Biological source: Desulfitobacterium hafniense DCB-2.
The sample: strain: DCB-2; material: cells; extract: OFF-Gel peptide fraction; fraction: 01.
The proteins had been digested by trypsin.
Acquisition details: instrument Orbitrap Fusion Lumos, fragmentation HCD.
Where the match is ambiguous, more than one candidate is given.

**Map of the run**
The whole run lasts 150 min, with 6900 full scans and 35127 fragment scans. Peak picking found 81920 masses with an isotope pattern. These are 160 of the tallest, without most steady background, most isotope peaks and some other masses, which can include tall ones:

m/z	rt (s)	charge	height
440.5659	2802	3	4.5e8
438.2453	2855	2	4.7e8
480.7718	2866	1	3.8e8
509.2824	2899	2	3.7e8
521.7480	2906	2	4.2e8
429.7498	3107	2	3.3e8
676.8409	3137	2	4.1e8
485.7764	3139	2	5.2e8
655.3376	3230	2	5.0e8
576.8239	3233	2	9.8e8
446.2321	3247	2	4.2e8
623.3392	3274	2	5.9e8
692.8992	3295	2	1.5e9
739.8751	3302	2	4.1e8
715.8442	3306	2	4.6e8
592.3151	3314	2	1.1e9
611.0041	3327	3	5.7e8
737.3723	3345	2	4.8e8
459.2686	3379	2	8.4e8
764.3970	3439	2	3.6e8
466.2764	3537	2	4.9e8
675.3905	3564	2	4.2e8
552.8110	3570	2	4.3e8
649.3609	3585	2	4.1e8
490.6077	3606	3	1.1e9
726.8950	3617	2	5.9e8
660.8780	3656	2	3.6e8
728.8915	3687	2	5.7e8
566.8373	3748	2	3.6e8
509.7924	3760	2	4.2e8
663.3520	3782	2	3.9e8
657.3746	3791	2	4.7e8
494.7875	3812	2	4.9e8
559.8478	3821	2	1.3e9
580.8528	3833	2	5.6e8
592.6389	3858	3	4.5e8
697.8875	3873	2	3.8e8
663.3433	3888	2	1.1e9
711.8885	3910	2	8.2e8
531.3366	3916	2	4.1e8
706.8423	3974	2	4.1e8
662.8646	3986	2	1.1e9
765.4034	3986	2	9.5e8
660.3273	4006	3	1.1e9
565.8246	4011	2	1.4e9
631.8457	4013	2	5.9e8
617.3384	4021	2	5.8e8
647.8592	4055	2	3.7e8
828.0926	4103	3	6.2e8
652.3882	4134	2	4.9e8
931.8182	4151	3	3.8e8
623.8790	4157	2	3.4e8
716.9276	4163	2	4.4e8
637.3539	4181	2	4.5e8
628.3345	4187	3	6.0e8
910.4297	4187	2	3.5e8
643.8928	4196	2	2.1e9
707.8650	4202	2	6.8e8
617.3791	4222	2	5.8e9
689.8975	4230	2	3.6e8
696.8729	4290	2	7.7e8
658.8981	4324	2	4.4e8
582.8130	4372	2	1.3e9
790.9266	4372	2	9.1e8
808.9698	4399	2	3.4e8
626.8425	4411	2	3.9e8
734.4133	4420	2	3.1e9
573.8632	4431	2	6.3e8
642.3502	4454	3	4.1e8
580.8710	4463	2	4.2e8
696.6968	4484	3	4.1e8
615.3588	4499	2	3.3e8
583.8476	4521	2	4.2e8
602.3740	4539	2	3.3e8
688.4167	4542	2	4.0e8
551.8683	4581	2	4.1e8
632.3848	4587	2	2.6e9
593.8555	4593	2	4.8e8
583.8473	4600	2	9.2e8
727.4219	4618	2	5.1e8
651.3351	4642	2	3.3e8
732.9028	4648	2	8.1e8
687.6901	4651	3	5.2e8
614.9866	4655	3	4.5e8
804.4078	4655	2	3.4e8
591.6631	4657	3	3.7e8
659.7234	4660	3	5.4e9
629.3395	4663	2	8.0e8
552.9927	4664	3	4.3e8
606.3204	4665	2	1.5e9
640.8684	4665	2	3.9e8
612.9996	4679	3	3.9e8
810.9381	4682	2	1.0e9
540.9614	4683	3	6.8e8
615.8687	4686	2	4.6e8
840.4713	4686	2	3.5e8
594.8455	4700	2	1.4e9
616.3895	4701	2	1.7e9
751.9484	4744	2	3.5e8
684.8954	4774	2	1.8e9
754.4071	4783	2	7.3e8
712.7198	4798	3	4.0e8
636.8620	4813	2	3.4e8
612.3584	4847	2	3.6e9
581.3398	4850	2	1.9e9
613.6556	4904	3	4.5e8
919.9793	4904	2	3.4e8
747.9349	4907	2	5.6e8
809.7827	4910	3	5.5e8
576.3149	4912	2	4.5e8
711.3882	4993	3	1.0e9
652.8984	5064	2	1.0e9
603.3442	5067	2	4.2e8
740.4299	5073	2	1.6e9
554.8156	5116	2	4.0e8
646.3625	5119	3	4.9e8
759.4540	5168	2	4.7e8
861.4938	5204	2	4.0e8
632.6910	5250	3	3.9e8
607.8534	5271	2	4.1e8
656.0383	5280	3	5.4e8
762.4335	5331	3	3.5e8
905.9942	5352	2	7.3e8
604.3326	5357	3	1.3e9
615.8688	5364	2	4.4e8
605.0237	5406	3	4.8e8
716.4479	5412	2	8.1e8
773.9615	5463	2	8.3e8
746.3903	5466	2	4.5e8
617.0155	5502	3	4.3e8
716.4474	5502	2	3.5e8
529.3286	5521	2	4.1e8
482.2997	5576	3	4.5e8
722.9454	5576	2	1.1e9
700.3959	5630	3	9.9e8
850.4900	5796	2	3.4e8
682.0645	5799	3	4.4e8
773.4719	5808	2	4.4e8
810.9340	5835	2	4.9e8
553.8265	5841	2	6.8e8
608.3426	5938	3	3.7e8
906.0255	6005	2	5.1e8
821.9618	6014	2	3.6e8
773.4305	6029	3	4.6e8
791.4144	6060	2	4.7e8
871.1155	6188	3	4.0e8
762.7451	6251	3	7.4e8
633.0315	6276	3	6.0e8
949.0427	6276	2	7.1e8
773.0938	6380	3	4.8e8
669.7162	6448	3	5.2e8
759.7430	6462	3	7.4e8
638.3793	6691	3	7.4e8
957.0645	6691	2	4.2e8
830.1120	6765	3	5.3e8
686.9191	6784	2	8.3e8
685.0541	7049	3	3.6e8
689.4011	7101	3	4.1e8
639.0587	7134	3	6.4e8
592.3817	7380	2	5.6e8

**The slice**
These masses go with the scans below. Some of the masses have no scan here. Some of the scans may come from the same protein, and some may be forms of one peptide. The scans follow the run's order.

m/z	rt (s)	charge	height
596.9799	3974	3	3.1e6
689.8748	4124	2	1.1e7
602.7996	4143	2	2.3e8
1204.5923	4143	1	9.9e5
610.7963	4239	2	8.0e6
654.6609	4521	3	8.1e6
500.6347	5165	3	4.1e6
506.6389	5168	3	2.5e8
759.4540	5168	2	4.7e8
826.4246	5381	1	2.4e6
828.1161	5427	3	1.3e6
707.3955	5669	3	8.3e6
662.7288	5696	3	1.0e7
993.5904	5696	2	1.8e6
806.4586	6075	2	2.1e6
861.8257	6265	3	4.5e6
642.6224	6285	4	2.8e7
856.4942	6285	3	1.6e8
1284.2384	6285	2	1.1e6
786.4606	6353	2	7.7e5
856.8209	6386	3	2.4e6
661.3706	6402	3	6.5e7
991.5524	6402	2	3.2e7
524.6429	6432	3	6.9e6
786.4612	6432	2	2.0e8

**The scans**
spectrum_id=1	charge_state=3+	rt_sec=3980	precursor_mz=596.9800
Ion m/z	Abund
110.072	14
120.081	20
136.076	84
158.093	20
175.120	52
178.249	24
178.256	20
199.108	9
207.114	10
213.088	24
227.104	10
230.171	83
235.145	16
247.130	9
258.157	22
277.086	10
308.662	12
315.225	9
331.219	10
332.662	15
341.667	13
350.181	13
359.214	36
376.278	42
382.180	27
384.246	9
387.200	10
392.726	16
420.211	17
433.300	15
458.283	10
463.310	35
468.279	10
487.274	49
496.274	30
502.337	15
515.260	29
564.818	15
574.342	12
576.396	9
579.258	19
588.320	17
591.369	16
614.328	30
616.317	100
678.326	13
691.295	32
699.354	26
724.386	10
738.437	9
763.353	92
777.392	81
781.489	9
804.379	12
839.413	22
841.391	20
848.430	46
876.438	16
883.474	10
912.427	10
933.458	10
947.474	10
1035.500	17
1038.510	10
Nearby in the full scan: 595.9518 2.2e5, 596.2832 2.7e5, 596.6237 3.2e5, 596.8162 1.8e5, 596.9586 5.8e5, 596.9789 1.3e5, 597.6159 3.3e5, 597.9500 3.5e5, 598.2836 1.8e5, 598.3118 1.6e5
Fragment matches:
230.17: intact tag
376.28: y1+
359.21: b1+
463.31: y2+
496.27: b2+
839.41: b5+
120.08: immonium F
420.21: b5++
591.37: y3+
110.07: immonium H
574.34: y3-NH3+
724.39: b4+
468.28: a2+
331.22: a1+
738.44: y4+
Putative peptide: [TMT6plex]-EHIDDPDFQSK[TMT6plex], near certain, 99%
From: Cupin 2 conserved barrel domain protein (Dhaf_1644, B8FPG5)
Likely interfering peptide: [TMT6plex]-EQEM[Oxidation]IAYVQEM[Oxidation]R [z=3] - y1+ 175.12, b2+ 487.27, y4+ 579.26, b3+ 616.32, y5+ 678.33, b4+ 763.35, y6+ 841.39, b5+ 876.44, y7+ 912.43, b6+ 947.47

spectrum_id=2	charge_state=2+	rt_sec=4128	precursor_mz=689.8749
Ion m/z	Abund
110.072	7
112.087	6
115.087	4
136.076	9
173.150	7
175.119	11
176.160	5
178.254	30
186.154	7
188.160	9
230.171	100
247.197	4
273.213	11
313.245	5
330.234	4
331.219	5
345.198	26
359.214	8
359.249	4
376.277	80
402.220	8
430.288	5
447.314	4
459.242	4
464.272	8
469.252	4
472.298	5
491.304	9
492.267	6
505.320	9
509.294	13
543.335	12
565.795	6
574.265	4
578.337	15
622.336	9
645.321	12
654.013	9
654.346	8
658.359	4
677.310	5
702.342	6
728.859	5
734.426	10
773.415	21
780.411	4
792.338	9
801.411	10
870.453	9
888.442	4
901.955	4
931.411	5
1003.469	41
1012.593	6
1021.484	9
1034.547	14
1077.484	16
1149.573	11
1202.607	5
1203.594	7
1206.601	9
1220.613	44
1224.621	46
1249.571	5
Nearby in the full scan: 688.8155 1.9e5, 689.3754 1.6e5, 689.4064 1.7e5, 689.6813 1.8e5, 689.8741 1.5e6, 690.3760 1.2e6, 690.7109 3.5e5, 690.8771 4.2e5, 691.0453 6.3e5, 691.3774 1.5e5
Fragment matches:
230.17: intact tag
376.28: y1+
1003.47: b7+
345.20: b1+
773.42: a5+
578.34: y3+
1034.55: y7+
645.32: b3+
801.41: b5+
734.43: y5+
491.30: y2+
870.45: y6-NH3+
464.27: a2+
110.07: immonium H
492.27: b2+
702.34: b4+
359.25: y1-NH3+
888.44: b6+
Putative peptide: [TMT6plex]-DFH[Oxidation]GVSDK[TMT6plex], very likely, 90%
From: Large ribosomal subunit protein uL5 (rplE, B8G1X8)

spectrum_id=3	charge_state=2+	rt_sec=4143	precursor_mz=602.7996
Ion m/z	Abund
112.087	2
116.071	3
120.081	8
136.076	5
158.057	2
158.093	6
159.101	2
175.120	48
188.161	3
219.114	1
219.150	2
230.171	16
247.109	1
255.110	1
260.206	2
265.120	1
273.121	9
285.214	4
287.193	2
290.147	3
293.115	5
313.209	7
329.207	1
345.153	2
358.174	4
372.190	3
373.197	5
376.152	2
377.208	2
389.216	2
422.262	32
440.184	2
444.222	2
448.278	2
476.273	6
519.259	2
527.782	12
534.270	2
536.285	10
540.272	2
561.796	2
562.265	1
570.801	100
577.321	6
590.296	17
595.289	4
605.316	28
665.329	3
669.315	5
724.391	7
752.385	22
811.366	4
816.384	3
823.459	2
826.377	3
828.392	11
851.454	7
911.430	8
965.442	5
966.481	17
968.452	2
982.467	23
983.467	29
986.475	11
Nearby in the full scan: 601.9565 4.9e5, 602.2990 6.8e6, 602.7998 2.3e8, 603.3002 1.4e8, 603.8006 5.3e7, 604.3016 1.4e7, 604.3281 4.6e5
Fragment matches:
570.80: p-CH4SO++
175.12: y1+
605.32: b3-CH4SO+
752.39: b4-CH4SO+
966.48: b6-CH4SO+
230.17: intact tag
828.39: y6+
536.29: y4+
273.12: y2-NH3+
120.08: immonium F
851.45: b5-CH4SO+
476.27: b2-CH4SO+
158.09: y1-NH3+
669.32: b3+
136.08: immonium Y
811.37: y6-NH3+
665.33: y5+
816.38: b4+
290.15: y2+
372.19: y3-NH3+
440.18: internal-YEF
519.26: y4-NH3+
377.21: b1+
112.09: immonium R-NH3
389.22: y3+
540.27: b2+
Putative peptide: [TMT6plex]-M[Oxidation]YEFVDR, near certain, 99%
From: Large ribosomal subunit protein uL5 (rplE, B8G1X8)

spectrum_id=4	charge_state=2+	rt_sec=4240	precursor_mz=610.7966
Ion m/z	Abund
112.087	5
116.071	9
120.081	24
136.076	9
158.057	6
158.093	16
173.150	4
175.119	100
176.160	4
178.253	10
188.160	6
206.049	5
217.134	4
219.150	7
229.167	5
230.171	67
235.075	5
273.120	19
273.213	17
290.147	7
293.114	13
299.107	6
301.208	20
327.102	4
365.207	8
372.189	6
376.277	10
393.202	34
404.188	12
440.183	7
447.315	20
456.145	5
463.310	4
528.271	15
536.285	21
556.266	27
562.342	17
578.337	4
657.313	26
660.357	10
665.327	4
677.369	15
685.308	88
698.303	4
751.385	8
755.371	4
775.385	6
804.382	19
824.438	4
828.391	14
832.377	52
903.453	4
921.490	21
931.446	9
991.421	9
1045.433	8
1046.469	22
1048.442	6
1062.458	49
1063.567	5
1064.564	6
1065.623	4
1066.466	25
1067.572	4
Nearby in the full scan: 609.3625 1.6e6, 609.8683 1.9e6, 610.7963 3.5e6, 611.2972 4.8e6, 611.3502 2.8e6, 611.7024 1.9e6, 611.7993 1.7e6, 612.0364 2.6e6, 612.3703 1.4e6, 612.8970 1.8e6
Relative to scan 3, this peptide measures about 15.99 Da heavier. The peaks in common include that scan's y1+, y2+, y4+, y5+ and y6+. Shifted by that mass: scan 3's b1+ to 393.20, b2+ to 556.27, b3+ to 685.31, b4+ to 832.38.
Fragment matches:
175.12: y1+
685.31: b3+
230.17: intact tag
832.38: b4+
393.20: b1+
556.27: b2+
657.31: a3+
120.08: immonium F
1046.47: b6+
536.29: y4+
804.38: a4+
273.12: y2-NH3+
158.09: y1-NH3+
528.27: a2+
828.39: y6+
293.11: internal-YE
931.45: b5+
136.08: immonium Y
365.21: a1+
290.15: y2+
440.18: internal-YEF
372.19: y3-NH3+
112.09: immonium R-NH3
665.33: y5+
903.45: a5+
Putative peptide: [TMT6plex]-M[Dioxidation]YEFVDR, very likely, 90%
From: Large ribosomal subunit protein uL5 (rplE, B8G1X8)

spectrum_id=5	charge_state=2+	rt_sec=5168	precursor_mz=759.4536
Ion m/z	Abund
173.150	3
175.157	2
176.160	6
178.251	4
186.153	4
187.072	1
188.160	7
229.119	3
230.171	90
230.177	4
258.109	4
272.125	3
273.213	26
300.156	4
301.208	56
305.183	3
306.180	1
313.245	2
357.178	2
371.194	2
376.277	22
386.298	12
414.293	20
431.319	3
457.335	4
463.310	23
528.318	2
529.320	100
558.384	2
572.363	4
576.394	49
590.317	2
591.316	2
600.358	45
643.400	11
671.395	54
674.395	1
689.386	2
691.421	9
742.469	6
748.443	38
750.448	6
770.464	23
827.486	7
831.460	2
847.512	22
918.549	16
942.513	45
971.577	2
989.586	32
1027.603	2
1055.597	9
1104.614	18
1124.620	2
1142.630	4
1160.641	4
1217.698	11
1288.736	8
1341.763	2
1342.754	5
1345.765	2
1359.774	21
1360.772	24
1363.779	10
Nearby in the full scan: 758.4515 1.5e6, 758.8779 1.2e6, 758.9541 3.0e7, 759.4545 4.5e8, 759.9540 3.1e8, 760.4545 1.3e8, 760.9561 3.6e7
Fragment matches:
529.32: b3+
230.17: intact tag
301.21: b1+
671.40: b5+
576.39: y3+
942.51: b8+
600.36: b4+
748.44: y5+
989.59: y8+
273.21: a1+
770.46: b6+
463.31: y2+
376.28: y1+
847.51: y6+
414.29: b2+
1104.61: y9+
918.55: y7+
386.30: a2+
643.40: a5+
1217.70: y10+
691.42: y4+
1055.60: b9+
827.49: b7+
742.47: a6+
750.45: p-H2O++
1142.63: b10+
572.36: a4+
258.11: internal-DAA
300.16: internal-IDA
229.12: internal-ID
272.13: internal-VGD
371.19: internal-IDAA
971.58: y8-H2O+
357.18: internal-DAAV
558.38: y3-H2O+
1027.60: a9+
1124.62: b10-H2O+
674.40: y4-NH3+
187.07: internal-DA
Putative peptide: [TMT6plex]-AIDAAVGDLSK[TMT6plex], near certain, 99%
From: Large ribosomal subunit protein uL5 (rplE, B8G1X8)

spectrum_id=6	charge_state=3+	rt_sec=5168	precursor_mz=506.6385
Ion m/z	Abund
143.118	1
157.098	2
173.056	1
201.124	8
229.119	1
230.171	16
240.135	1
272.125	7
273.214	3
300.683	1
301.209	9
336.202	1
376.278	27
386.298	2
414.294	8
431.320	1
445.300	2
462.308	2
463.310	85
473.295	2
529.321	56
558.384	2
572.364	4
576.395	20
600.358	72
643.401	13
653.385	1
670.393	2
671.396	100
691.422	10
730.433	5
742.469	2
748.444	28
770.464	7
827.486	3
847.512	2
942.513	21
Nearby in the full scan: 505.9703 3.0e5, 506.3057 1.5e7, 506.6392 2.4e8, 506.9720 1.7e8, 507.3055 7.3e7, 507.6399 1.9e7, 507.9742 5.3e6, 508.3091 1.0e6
The same neutral mass as scan 5, in a different charge state and at about the same time. Recurring here: that scan's b7+, b8+, y1+, y2+, y3+, y4+, y5+ and y6+.
Fragment matches:
671.40: b5+
463.31: y2+
600.36: b4+
529.32: b3+
748.44: y5+
376.28: y1+
942.51: b8+
576.40: y3+
230.17: intact tag
643.40: a5+
691.42: y4+
301.21: b1+
201.12: internal-LS
414.29: b2+
272.13: internal-VGD
770.46: b6+
730.43: y5-H2O+
572.36: a4+
273.21: a1+
827.49: b7+
386.30: a2+
445.30: y2-H2O+
742.47: a6+
847.51: y6+
157.10: internal-VG
558.38: y3-H2O+
653.39: b5-H2O+
173.06: internal-GD
229.12: internal-ID
Putative peptide: [TMT6plex]-AIDAAVGDLSK[TMT6plex], near certain, 99%
From: Large ribosomal subunit protein uL5 (rplE, B8G1X8)

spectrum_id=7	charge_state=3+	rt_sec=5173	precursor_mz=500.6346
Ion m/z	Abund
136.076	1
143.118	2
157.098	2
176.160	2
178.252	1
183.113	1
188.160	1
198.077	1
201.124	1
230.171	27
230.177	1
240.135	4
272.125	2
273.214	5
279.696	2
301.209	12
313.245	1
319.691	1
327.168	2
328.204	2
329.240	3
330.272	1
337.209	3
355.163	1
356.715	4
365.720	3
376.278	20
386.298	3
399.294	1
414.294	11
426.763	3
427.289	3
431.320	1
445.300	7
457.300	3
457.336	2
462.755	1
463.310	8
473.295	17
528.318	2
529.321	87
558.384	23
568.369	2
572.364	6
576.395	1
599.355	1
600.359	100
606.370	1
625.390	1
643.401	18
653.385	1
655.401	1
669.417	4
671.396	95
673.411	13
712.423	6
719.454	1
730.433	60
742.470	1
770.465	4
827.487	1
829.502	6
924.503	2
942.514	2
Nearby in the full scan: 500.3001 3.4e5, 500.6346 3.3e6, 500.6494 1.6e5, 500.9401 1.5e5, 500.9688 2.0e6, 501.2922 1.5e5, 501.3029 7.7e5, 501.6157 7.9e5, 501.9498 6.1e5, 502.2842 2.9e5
Against scan 5, the neutral mass is about 18.01 Da lighter. Recurring here: scan 5's b2+, b3+, b4+, b5+, b6+, b7+, b8+ and y1+. Shifted by that mass: scan 5's y2+ to 445.30, y3+ to 558.38, y4+ to 673.41, y5+ to 730.43, y6+ to 829.50.
Fragment matches:
600.36: b4+
671.40: b5+
529.32: b3+
730.43: y5+
230.17: intact tag
558.38: y3+
376.28: y1+
643.40: a5+
673.41: y4+
301.21: b1+
414.29: b2+
445.30: y2+
572.36: a4+
712.42: y5-H2O+
829.50: y6+
273.21: a1+
356.72: y5-H2O++
770.47: b6+
386.30: a2+
365.72: y5++
427.29: y2-H2O+
337.21: y4++
942.51: b8+
328.20: y4-H2O++
924.50: b8-H2O+
157.10: internal-VG
272.13: internal-VGD
279.70: y3++
742.47: a6+
653.39: b5-H2O+
355.16: internal-GDLS[Dehydrated]
655.40: y4-H2O+
183.11: internal-LS[Dehydrated]
827.49: b7+
Putative peptide: [TMT6plex]-AIDAAVGDLS[Dehydrated]K[TMT6plex], toss-up, 50%; alternatively [TMT6plex]-AIDAAVGD[Dehydrated]LSK[TMT6plex], long shot, 35%
Too few site-determining ions to place the modification firmly.
From: Large ribosomal subunit protein uL5 (rplE, B8G1X8)

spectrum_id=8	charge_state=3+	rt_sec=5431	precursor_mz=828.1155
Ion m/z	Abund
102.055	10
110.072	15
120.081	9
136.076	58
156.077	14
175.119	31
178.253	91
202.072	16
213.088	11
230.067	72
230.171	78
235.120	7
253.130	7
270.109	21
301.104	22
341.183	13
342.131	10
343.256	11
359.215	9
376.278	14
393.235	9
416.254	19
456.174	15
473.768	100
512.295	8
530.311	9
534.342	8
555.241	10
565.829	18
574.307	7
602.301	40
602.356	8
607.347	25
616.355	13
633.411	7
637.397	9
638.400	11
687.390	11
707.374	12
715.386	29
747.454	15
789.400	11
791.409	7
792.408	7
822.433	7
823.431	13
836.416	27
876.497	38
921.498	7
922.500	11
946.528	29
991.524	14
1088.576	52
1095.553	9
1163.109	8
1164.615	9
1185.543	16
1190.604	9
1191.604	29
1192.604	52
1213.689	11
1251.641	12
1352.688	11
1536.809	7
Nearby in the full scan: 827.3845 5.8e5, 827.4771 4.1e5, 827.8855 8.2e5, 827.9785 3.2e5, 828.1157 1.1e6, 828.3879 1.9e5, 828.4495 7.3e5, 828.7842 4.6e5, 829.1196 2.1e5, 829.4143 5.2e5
Fragment matches:
473.77: b4++
230.17: intact tag
136.08: immonium Y
1088.58: y9+
876.50: y7+
175.12: y1+
946.53: b4+
607.35: b7-H2O++
416.25: b3++
565.83: b6++
456.17: internal-PDEN
747.45: y6+
991.52: y8+
616.36: b7++
1251.64: y10+
1352.69: y11+
1213.69: b7-H2O+
342.13: internal-PDE
102.06: immonium E
555.24: internal-PDENV
530.31: b5++
359.22: b1+
120.08: immonium F
534.34: y4+
822.43: p-NH3+++
1536.81: y13+
633.41: y5+
Putative peptide: [TMT6plex]-EK[TMT6plex]DDIATYPDENVVFIR, near certain, 99%
From: Cupin 2 conserved barrel domain protein (Dhaf_1644, B8FPG5)

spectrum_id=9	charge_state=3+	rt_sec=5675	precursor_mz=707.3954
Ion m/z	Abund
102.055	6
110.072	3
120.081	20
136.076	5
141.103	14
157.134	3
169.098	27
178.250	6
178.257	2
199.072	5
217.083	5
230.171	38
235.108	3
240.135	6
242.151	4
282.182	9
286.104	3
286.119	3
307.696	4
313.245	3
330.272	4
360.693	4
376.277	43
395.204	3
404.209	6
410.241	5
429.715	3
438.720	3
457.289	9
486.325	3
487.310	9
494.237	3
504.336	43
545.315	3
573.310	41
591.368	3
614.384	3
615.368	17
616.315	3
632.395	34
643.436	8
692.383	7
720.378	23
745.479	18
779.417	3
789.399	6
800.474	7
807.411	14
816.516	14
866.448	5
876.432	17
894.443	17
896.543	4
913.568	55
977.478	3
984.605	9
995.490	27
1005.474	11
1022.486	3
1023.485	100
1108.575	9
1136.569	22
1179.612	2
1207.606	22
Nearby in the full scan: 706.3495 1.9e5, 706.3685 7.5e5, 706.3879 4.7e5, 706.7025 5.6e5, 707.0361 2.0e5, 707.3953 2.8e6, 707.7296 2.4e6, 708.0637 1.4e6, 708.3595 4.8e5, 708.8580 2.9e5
Fragment matches:
1023.49: b6+
913.57: y6+
376.28: y1+
504.34: y2+
573.31: b2+
230.17: intact tag
632.40: y3+
995.49: a6+
169.10: internal-AP
720.38: b3+
1136.57: b7+
1207.61: b8+
120.08: immonium F
745.48: y4+
894.44: b5+
615.37: y3-NH3+
876.43: b5-H2O+
141.10: internal-AP-CO
816.52: y5+
807.41: b4+
1005.47: b6-H2O+
457.29: y6++
487.31: y2-NH3+
282.18: internal-IAP
1108.58: a7+
984.61: y7+
692.38: a3+
102.06: immonium E
789.40: b4-H2O+
404.21: b4++
240.14: internal-APA
217.08: internal-SE
199.07: internal-SE-H2O
410.24: internal-PALQ
866.45: a5+
896.54: y6-NH3+
360.69: b3++
242.15: internal-LQ
779.42: a4+
614.38: y3-H2O+
438.72: b5-H2O++
395.20: b4-H2O++
235.11: internal-FS
486.33: y2-H2O+
545.32: a2+
1179.61: a8+
Putative peptide: [TMT6plex]-DK[Succinyl]FSSEIAPALQQK[TMT6plex], very likely, 90%
From: Large ribosomal subunit protein uL5 (rplE, B8G1X8)

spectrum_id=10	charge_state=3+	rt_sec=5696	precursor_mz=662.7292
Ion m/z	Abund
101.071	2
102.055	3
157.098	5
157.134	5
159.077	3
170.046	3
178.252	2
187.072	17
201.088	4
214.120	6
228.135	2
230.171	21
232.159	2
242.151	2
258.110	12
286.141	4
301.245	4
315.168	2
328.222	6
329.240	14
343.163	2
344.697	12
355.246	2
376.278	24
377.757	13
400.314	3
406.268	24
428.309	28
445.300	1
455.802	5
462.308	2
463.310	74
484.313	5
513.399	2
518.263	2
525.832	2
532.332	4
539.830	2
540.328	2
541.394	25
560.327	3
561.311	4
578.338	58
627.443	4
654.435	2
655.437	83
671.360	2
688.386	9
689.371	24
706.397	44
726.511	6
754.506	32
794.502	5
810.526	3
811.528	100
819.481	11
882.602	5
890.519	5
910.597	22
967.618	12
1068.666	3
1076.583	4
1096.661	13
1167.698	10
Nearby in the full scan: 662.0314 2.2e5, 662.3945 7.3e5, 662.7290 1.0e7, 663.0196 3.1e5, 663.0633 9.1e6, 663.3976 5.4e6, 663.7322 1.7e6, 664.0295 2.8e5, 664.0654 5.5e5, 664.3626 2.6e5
Fragment matches:
811.53: b6+
655.44: b4+
463.31: y2+
578.34: y3+
706.40: y4+
754.51: b5+
428.31: b2+
541.39: b3+
376.28: y1+
689.37: y4-NH3+
910.60: b7+
230.17: intact tag
187.07: internal-GE
329.24: b1+
1096.66: b9+
258.11: internal-GEA
344.70: y4-H2O++
967.62: b8+
819.48: y5+
1167.70: b10+
688.39: y4-H2O+
726.51: a5+
214.12: internal-NV
890.52: y6+
882.60: a7+
157.10: internal-VG
794.50: b6-NH3+
301.25: a1+
201.09: internal-EA
561.31: y3-NH3+
286.14: internal-VGE
627.44: a4+
1076.58: y8+
102.06: immonium E
400.31: a2+
159.08: internal-GE-CO
560.33: y3-H2O+
1068.67: a9+
513.40: a3+
242.15: internal-IQ
343.16: internal-GVGE
228.14: internal-IN
101.07: immonium Q
232.16: y2++
445.30: y2-H2O+
Putative peptide: [TMT6plex]-VVINVGVGEAIQN[Deamidated]SK[TMT6plex], near certain, 99%
From: Large ribosomal subunit protein uL5 (rplE, B8G1X8)

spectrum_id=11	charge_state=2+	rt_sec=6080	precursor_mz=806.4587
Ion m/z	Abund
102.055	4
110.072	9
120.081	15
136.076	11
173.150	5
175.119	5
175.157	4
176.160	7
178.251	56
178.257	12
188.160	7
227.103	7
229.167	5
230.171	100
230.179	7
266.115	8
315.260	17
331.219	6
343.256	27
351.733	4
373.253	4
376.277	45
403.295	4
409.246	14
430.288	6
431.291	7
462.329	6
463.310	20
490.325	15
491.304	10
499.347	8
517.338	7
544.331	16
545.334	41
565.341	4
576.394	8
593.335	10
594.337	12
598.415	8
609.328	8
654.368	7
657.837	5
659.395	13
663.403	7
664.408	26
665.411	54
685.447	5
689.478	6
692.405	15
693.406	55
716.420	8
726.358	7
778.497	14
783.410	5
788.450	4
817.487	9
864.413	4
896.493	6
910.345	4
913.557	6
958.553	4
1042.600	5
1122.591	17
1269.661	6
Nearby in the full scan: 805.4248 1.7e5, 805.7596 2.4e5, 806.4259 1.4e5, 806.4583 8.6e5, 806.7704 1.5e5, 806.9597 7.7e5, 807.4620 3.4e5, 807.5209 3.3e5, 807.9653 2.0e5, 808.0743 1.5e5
Fragment matches:
230.17: intact tag
376.28: y1+
343.26: b1+
1122.59: y7+
315.26: a1+
120.08: immonium F
490.33: b2+
136.08: immonium Y
491.30: y2+
716.42: b4+
654.37: y3+
896.49: y5+
462.33: a2+
1269.66: y8+
783.41: y4+
102.06: immonium E
958.55: b6+
Putative peptide: [TMT6plex]-IFPEIEYDK[TMT6plex], near certain, 99%
From: Large ribosomal subunit protein uL5 (rplE, B8G1X8)

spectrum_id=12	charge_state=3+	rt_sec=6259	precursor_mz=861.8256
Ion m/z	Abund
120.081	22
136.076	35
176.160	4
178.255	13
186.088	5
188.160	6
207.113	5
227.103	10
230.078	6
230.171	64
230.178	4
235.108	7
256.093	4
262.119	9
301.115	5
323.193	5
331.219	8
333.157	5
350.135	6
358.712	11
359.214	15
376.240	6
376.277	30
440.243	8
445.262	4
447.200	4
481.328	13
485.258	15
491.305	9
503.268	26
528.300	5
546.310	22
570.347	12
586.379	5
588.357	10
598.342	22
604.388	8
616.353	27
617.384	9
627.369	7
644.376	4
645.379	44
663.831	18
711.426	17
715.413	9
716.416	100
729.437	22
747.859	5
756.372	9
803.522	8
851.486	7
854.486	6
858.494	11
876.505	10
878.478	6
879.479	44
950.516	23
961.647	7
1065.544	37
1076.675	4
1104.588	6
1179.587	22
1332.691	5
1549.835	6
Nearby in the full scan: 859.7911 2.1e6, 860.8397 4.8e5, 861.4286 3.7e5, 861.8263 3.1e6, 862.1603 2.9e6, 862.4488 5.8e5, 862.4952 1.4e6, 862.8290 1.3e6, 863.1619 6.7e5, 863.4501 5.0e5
Fragment matches: no assignments
Putative peptide: no peptide assigned

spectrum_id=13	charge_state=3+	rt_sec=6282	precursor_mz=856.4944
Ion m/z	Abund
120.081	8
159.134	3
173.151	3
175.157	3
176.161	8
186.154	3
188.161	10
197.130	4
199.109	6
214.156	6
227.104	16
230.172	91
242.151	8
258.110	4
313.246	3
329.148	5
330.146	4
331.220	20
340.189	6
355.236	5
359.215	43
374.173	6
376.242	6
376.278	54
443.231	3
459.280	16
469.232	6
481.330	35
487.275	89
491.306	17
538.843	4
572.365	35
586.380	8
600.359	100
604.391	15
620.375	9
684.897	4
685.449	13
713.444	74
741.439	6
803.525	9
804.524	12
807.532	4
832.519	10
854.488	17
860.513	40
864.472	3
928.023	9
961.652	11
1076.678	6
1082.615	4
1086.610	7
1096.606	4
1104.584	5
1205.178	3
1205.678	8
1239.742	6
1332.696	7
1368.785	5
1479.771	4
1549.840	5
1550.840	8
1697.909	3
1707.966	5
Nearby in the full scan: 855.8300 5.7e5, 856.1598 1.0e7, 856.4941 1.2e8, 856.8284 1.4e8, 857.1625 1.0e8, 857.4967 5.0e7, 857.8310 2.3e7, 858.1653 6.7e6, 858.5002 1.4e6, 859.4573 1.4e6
Fragment matches:
600.36: b3+
230.17: intact tag
487.28: b2+
713.44: b4+
376.28: y1+
359.22: b1+
860.51: b5+
481.33: y4++
572.37: a3+
331.22: a1+
854.49: y10++
491.31: y2+
227.10: internal-PE
459.28: a2+
604.39: y3+
685.45: a4+
961.65: y4+
832.52: a5+
620.38: y6++
928.02: y11++
586.38: y3-H2O+
242.15: internal-QL
120.08: immonium F
1086.61: b7+
214.16: internal-QL-CO
340.19: internal-PEI
374.17: internal-FPE
741.44: y8++
199.11: internal-PE-CO
469.23: internal-PEIE
1239.74: y6+
1076.68: y5+
1707.97: y10+
355.24: internal-QLI
1368.79: y7+
684.90: y7++
1096.61: b14++
538.84: y5++
Putative peptide: [TMT6plex]-EQLIFPEIEYDK[TMT6plex]IDK[TMT6plex], near certain, 99%
From: Large ribosomal subunit protein uL5 (rplE, B8G1X8)

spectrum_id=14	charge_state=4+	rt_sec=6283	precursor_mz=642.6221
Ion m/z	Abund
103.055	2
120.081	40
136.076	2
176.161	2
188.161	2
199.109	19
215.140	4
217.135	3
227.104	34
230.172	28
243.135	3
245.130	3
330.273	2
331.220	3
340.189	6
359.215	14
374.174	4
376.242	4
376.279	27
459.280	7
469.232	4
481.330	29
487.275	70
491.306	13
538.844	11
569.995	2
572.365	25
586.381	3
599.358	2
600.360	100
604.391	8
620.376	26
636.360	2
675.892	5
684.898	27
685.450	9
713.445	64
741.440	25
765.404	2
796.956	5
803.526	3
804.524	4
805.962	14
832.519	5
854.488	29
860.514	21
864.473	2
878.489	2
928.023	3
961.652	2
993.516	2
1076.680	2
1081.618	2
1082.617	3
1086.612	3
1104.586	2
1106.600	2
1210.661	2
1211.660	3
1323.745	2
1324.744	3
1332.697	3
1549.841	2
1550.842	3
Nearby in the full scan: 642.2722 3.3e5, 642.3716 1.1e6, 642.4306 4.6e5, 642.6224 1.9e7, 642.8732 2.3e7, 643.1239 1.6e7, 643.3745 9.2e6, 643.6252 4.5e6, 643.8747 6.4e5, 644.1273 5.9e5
Same neutral mass as scan 13, in a different charge state and at about the same time. Recurring here: that scan's y4++, y5+, y5++, y6++, y7++, y8++, y10++ and y11++.
Fragment matches:
600.36: b3+
487.28: b2+
713.45: b4+
120.08: immonium F
227.10: internal-PE
481.33: y4++
854.49: y10++
230.17: intact tag
376.28: y1+
684.90: y7++
620.38: y6++
741.44: y8++
572.37: a3+
860.51: b5+
199.11: internal-PE-CO
359.22: b1+
805.96: y9++
491.31: y2+
538.84: y5++
685.45: a4+
604.39: y3+
459.28: a2+
340.19: internal-PEI
675.89: y7-H2O++
796.96: y9-H2O++
832.52: a5+
469.23: internal-PEIE
374.17: internal-FPE
215.14: internal-EI-CO
1086.61: b7+
928.02: y11++
586.38: y3-H2O+
331.22: a1+
245.13: internal-FP
243.14: internal-EI
217.14: internal-FP-CO
636.36: internal-YDK[TMT6plex]
136.08: immonium Y
570.00: y10+++
765.40: internal-EYDK[TMT6plex]
961.65: y4+
1076.68: y5+
Putative peptide: [TMT6plex]-EQLIFPEIEYDK[TMT6plex]IDK[TMT6plex], near certain, 99%
From: Large ribosomal subunit protein uL5 (rplE, B8G1X8)

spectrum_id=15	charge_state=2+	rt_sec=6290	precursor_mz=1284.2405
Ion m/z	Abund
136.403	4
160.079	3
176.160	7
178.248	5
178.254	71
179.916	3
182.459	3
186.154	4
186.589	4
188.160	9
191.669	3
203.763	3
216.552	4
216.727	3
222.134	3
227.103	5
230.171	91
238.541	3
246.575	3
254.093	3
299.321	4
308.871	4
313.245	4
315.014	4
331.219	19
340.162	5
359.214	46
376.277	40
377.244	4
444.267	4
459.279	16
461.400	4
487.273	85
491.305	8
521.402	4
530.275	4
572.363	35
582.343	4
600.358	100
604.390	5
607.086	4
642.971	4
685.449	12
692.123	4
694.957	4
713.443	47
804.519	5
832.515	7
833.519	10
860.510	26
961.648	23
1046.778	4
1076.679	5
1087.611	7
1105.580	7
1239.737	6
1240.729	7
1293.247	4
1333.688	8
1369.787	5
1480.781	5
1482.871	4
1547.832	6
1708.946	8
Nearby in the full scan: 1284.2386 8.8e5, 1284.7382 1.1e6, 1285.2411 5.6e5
Same neutral mass as scan 13, in a different charge state and at about the same time. The peaks in common include that scan's b4+, b5+, y1+, y2+, y3+, y4+, y5+ and y6+.
Fragment matches:
600.36: b3+
230.17: intact tag
487.27: b2+
713.44: b4+
359.21: b1+
376.28: y1+
572.36: a3+
860.51: b5+
961.65: y4+
331.22: a1+
459.28: a2+
685.45: a4+
491.31: y2+
832.52: a5+
1239.74: y6+
1076.68: y5+
227.10: internal-PE
604.39: y3+
582.34: b3-H2O+
Putative peptide: [TMT6plex]-EQLIFPEIEYDK[TMT6plex]IDK[TMT6plex], near certain, 99%
From: Large ribosomal subunit protein uL5 (rplE, B8G1X8)

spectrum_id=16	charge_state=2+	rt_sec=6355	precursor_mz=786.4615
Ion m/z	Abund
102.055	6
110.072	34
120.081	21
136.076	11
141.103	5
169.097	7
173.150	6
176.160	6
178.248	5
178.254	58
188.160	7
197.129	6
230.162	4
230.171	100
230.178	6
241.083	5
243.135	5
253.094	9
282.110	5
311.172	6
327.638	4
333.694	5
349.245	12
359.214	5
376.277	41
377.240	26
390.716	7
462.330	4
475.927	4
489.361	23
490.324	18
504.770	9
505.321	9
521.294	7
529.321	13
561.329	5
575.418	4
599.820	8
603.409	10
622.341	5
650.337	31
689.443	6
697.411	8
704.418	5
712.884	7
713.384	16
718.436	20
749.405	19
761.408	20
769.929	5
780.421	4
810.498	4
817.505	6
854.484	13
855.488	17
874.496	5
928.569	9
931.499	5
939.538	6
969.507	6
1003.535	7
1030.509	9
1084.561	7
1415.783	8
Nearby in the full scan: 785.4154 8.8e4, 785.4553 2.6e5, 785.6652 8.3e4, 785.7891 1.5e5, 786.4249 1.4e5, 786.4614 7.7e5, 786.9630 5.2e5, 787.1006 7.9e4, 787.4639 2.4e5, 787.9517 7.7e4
Fragment matches:
230.17: intact tag
376.28: y1+
377.24: b1+
489.36: y2+
120.08: immonium F
718.44: b4+
490.32: b2+
854.48: y5+
349.25: a1+
136.08: immonium Y
603.41: b3+
969.51: y6+
462.33: a2+
575.42: a3+
Putative peptide: [TMT6plex]-FLLDSYDIK[TMT6plex], near certain, 98%
From: Ni/Fe-hydrogenase, b-type cytochrome subunit (Dhaf_2741, B8FWF5)

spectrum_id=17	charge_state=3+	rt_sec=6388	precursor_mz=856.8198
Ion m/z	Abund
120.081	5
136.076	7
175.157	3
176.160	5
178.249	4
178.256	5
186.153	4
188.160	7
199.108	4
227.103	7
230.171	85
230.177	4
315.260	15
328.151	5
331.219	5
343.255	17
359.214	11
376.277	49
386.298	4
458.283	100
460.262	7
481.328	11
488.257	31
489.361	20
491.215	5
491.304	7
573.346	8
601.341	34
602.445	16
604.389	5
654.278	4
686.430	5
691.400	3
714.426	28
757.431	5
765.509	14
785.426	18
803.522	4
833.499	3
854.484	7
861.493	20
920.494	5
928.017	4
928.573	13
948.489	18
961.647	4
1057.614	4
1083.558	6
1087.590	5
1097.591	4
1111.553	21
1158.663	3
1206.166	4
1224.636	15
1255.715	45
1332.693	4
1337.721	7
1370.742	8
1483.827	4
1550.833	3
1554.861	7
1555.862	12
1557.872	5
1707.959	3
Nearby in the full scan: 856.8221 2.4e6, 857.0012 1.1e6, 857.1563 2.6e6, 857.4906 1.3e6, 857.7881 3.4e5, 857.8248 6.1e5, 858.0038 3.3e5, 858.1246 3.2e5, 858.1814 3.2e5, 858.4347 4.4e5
Against scan 15, this peptide measures about 0.97 Da heavier. Shared peaks include scan 15's b1+, y1+, y2+, y3+ and y4+. Moved by the same mass: that scan's b2+ to 488.26, b3+ to 601.34, b4+ to 714.43, b5+ to 861.49.
Fragment matches:
230.17: intact tag
376.28: y1+
601.34: b3+
488.26: b2+
714.43: b4+
861.49: b5+
481.33: y4++
359.21: b1+
573.35: a3+
854.48: y10++
460.26: a2+
491.30: y2+
136.08: immonium Y
120.08: immonium F
331.22: a1+
604.39: y3+
1087.59: b7+
686.43: a4+
928.02: y11++
961.65: y4+
833.50: a5+
1707.96: y10+
Putative peptide: [TMT6plex]-EQ[Deamidated]LIFPEIEYDK[TMT6plex]IDK[TMT6plex], near certain, 99%
From: Large ribosomal subunit protein uL5 (rplE, B8G1X8)

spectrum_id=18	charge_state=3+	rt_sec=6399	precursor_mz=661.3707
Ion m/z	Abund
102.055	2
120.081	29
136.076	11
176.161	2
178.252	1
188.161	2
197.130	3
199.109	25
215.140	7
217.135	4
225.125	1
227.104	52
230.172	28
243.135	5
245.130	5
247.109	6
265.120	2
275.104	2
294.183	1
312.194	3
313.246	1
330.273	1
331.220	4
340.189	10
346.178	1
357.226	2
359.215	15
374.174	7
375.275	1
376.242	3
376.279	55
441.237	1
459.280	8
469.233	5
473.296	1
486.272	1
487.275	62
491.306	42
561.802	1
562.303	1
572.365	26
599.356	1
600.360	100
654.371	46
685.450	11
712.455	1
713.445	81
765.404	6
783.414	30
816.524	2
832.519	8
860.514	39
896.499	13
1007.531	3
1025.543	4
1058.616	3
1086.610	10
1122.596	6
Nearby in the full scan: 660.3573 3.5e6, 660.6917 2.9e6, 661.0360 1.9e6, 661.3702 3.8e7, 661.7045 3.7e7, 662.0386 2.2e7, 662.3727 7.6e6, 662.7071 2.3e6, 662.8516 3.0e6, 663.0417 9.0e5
Against scan 11, this peptide measures about 370.19 Da heavier. Recurring here: scan 11's y1+, y2+, y3+, y4+, y5+ and y7+. Moved by the same mass: scan 11's b1+ to 713.45 (b4+ here), b2+ to 860.51 (b5+ here), b4+ to 1086.61 (b7+ here).
Fragment matches:
600.36: b3+
713.45: b4+
487.28: b2+
376.28: y1+
227.10: internal-PE
654.37: y3+
491.31: y2+
860.51: b5+
783.41: y4+
120.08: immonium F
230.17: intact tag
572.37: a3+
199.11: internal-PE-CO
359.22: b1+
896.50: y5+
685.45: a4+
136.08: immonium Y
1086.61: b7+
340.19: internal-PEI
832.52: a5+
459.28: a2+
215.14: internal-EI-CO
374.17: internal-FPE
765.40: y4-H2O+
1122.60: y7+
243.14: internal-EI
469.23: internal-PEIE
245.13: internal-FP
1025.54: y6+
331.22: a1+
217.14: internal-FP-CO
1058.62: a7+
1007.53: y6-H2O+
102.06: immonium E
562.30: y7++ isotope
473.30: y2-H2O+
225.13: internal-EI-H2O
561.80: y7++
Putative peptide: [TMT6plex]-EQLIFPEIEYDK[TMT6plex], near certain, 99%
From: Large ribosomal subunit protein uL5 (rplE, B8G1X8)

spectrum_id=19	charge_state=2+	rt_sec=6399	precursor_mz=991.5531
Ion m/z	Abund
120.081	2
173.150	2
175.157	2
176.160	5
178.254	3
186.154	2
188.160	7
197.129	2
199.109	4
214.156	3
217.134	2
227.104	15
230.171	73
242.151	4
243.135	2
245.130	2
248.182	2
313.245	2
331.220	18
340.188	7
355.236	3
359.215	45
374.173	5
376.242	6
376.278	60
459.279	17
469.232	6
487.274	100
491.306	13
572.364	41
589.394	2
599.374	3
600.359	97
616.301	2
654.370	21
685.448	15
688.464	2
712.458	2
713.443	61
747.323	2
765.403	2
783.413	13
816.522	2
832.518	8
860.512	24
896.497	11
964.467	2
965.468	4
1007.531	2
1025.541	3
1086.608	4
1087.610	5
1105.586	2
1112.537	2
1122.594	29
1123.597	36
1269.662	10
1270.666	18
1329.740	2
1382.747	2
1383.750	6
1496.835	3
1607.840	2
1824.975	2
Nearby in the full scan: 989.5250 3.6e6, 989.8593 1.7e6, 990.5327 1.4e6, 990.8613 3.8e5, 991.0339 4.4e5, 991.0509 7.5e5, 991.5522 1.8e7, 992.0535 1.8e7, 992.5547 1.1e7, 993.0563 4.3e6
The same neutral mass as scan 18, at another charge and at about the same time. Shared peaks include that scan's b7+, y1+, y2+, y3+, y4+, y5+, y6+ and y7+.
Fragment matches:
487.27: b2+
600.36: b3+
230.17: intact tag
713.44: b4+
376.28: y1+
359.22: b1+
572.36: a3+
1123.60: y7+ isotope
1122.59: y7+
860.51: b5+
654.37: y3+
331.22: a1+
459.28: a2+
227.10: internal-PE
685.45: a4+
491.31: y2+
783.41: y4+
896.50: y5+
1269.66: y8+
832.52: a5+
340.19: internal-PEI
469.23: internal-PEIE
1087.61: b7+ isotope
374.17: internal-FPE
1086.61: b7+
199.11: internal-PE-CO
242.15: internal-QL
1025.54: y6+
355.24: internal-QLI
214.16: internal-QL-CO
747.32: internal-PEIEYD
765.40: y4-H2O+
245.13: internal-FP
243.14: internal-EI
120.08: immonium F
1382.75: y9+
1007.53: y6-H2O+
217.13: internal-FP-CO
Putative peptide: [TMT6plex]-EQLIFPEIEYDK[TMT6plex], near certain, 99%
From: Large ribosomal subunit protein uL5 (rplE, B8G1X8)

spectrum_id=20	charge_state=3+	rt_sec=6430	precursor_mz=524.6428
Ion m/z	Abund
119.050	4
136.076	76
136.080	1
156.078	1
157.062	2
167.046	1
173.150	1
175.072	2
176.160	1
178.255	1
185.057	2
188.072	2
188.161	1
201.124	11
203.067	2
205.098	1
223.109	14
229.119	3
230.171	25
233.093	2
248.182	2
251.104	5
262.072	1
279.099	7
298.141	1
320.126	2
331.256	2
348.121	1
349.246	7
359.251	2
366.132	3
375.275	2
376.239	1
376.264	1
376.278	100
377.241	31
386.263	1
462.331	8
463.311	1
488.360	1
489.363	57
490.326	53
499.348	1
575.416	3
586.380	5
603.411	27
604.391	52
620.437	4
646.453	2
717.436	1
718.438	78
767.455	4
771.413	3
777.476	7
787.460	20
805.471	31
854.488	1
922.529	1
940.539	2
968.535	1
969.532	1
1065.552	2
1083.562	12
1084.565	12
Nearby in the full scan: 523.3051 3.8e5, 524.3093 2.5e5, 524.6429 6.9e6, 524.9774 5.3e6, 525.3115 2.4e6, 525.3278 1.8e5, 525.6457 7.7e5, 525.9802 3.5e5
Same neutral mass as scan 16, in a different charge state. Shared peaks include that scan's b1+, b2+, b3+, b4+, y1+, y2+ and y5+.
Fragment matches:
376.28: y1+
718.44: b4+
136.08: immonium Y
489.36: y2+
490.33: b2+
604.39: y3+
377.24: b1+
805.47: b5+
603.41: b3+
230.17: intact tag
787.46: b5-H2O+
223.11: internal-SY-CO
1084.57: b7+ isotope
1083.56: b7+
201.12: internal-LD-CO
462.33: a2+
349.25: a1+
777.48: a5+
279.10: internal-YD
586.38: y3-H2O+
251.10: internal-SY
767.46: y4+
575.42: a3+
366.13: internal-DSY
229.12: internal-LD
359.25: y1-NH3+
185.06: internal-DS-H2O
175.07: internal-DS-CO
233.09: internal-SY-H2O
940.54: a6+
203.07: internal-DS
1065.55: b7-H2O+
854.49: y5+
969.53: b6+ isotope
348.12: internal-DSY-H2O
968.54: b6+
Putative peptide: [TMT6plex]-FLLDSYDIK[TMT6plex], near certain, 99%
From: Ni/Fe-hydrogenase, b-type cytochrome subunit (Dhaf_2741, B8FWF5)

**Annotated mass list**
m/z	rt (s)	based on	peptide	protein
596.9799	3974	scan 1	[TMT6plex]-EHIDDPDFQSK[TMT6plex]	Cupin 2 conserved barrel domain protein (B8FPG5)
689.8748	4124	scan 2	[TMT6plex]-DFH[Oxidation]GVSDK[TMT6plex]	rplE
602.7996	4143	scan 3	[TMT6plex]-M[Oxidation]YEFVDR	rplE
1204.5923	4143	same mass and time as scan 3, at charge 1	[TMT6plex]-M[Oxidation]YEFVDR	rplE
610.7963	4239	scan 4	[TMT6plex]-M[Dioxidation]YEFVDR	rplE
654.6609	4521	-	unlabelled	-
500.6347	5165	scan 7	[TMT6plex]-AIDAAVGDLS[Dehydrated]K[TMT6plex] (site uncertain)	rplE
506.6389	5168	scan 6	[TMT6plex]-AIDAAVGDLSK[TMT6plex]	rplE
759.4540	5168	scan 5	[TMT6plex]-AIDAAVGDLSK[TMT6plex]	rplE
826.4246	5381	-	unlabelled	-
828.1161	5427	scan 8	[TMT6plex]-EK[TMT6plex]DDIATYPDENVVFIR	Cupin 2 conserved barrel domain protein (B8FPG5)
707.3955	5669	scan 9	[TMT6plex]-DK[Succinyl]FSSEIAPALQQK[TMT6plex]	rplE
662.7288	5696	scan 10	[TMT6plex]-VVINVGVGEAIQN[Deamidated]SK[TMT6plex]	rplE
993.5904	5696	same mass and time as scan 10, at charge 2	[TMT6plex]-VVINVGVGEAIQN[Deamidated]SK[TMT6plex]	rplE
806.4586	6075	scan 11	[TMT6plex]-IFPEIEYDK[TMT6plex]	rplE
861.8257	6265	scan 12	unlabelled	-
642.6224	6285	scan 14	[TMT6plex]-EQLIFPEIEYDK[TMT6plex]IDK[TMT6plex]	rplE
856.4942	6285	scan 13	[TMT6plex]-EQLIFPEIEYDK[TMT6plex]IDK[TMT6plex]	rplE
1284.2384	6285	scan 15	[TMT6plex]-EQLIFPEIEYDK[TMT6plex]IDK[TMT6plex]	rplE
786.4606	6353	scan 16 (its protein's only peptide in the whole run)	[TMT6plex]-FLLDSYDIK[TMT6plex]	Ni/Fe-hydrogenase, b-type cytochrome subunit (B8FWF5) (rests on one peptide)
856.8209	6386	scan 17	[TMT6plex]-EQ[Deamidated]LIFPEIEYDK[TMT6plex]IDK[TMT6plex]	rplE
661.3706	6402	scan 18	[TMT6plex]-EQLIFPEIEYDK[TMT6plex]	rplE
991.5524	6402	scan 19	[TMT6plex]-EQLIFPEIEYDK[TMT6plex]	rplE
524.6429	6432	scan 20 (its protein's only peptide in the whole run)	[TMT6plex]-FLLDSYDIK[TMT6plex]	Ni/Fe-hydrogenase, b-type cytochrome subunit (B8FWF5) (rests on one peptide)
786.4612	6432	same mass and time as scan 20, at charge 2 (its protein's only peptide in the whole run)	[TMT6plex]-FLLDSYDIK[TMT6plex]	Ni/Fe-hydrogenase, b-type cytochrome subunit (B8FWF5) (rests on one peptide)

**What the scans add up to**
- Scans 1 and 8: 2 peptides of Cupin 2 conserved barrel domain protein (Dhaf_1644, B8FPG5). These scans cover residues 13-23 and 117-133 of its 154 residues.
- Scans 2, 3, 4, 5, 6, 7, 9, 10, 11, 13, 14, 15, 17, 18 and 19: 8 peptides of Large ribosomal subunit protein uL5 (rplE, B8G1X8). These scans cover residues 6-19, 34-59, 96-102, 113-120 and 134-148 of its 179 residues.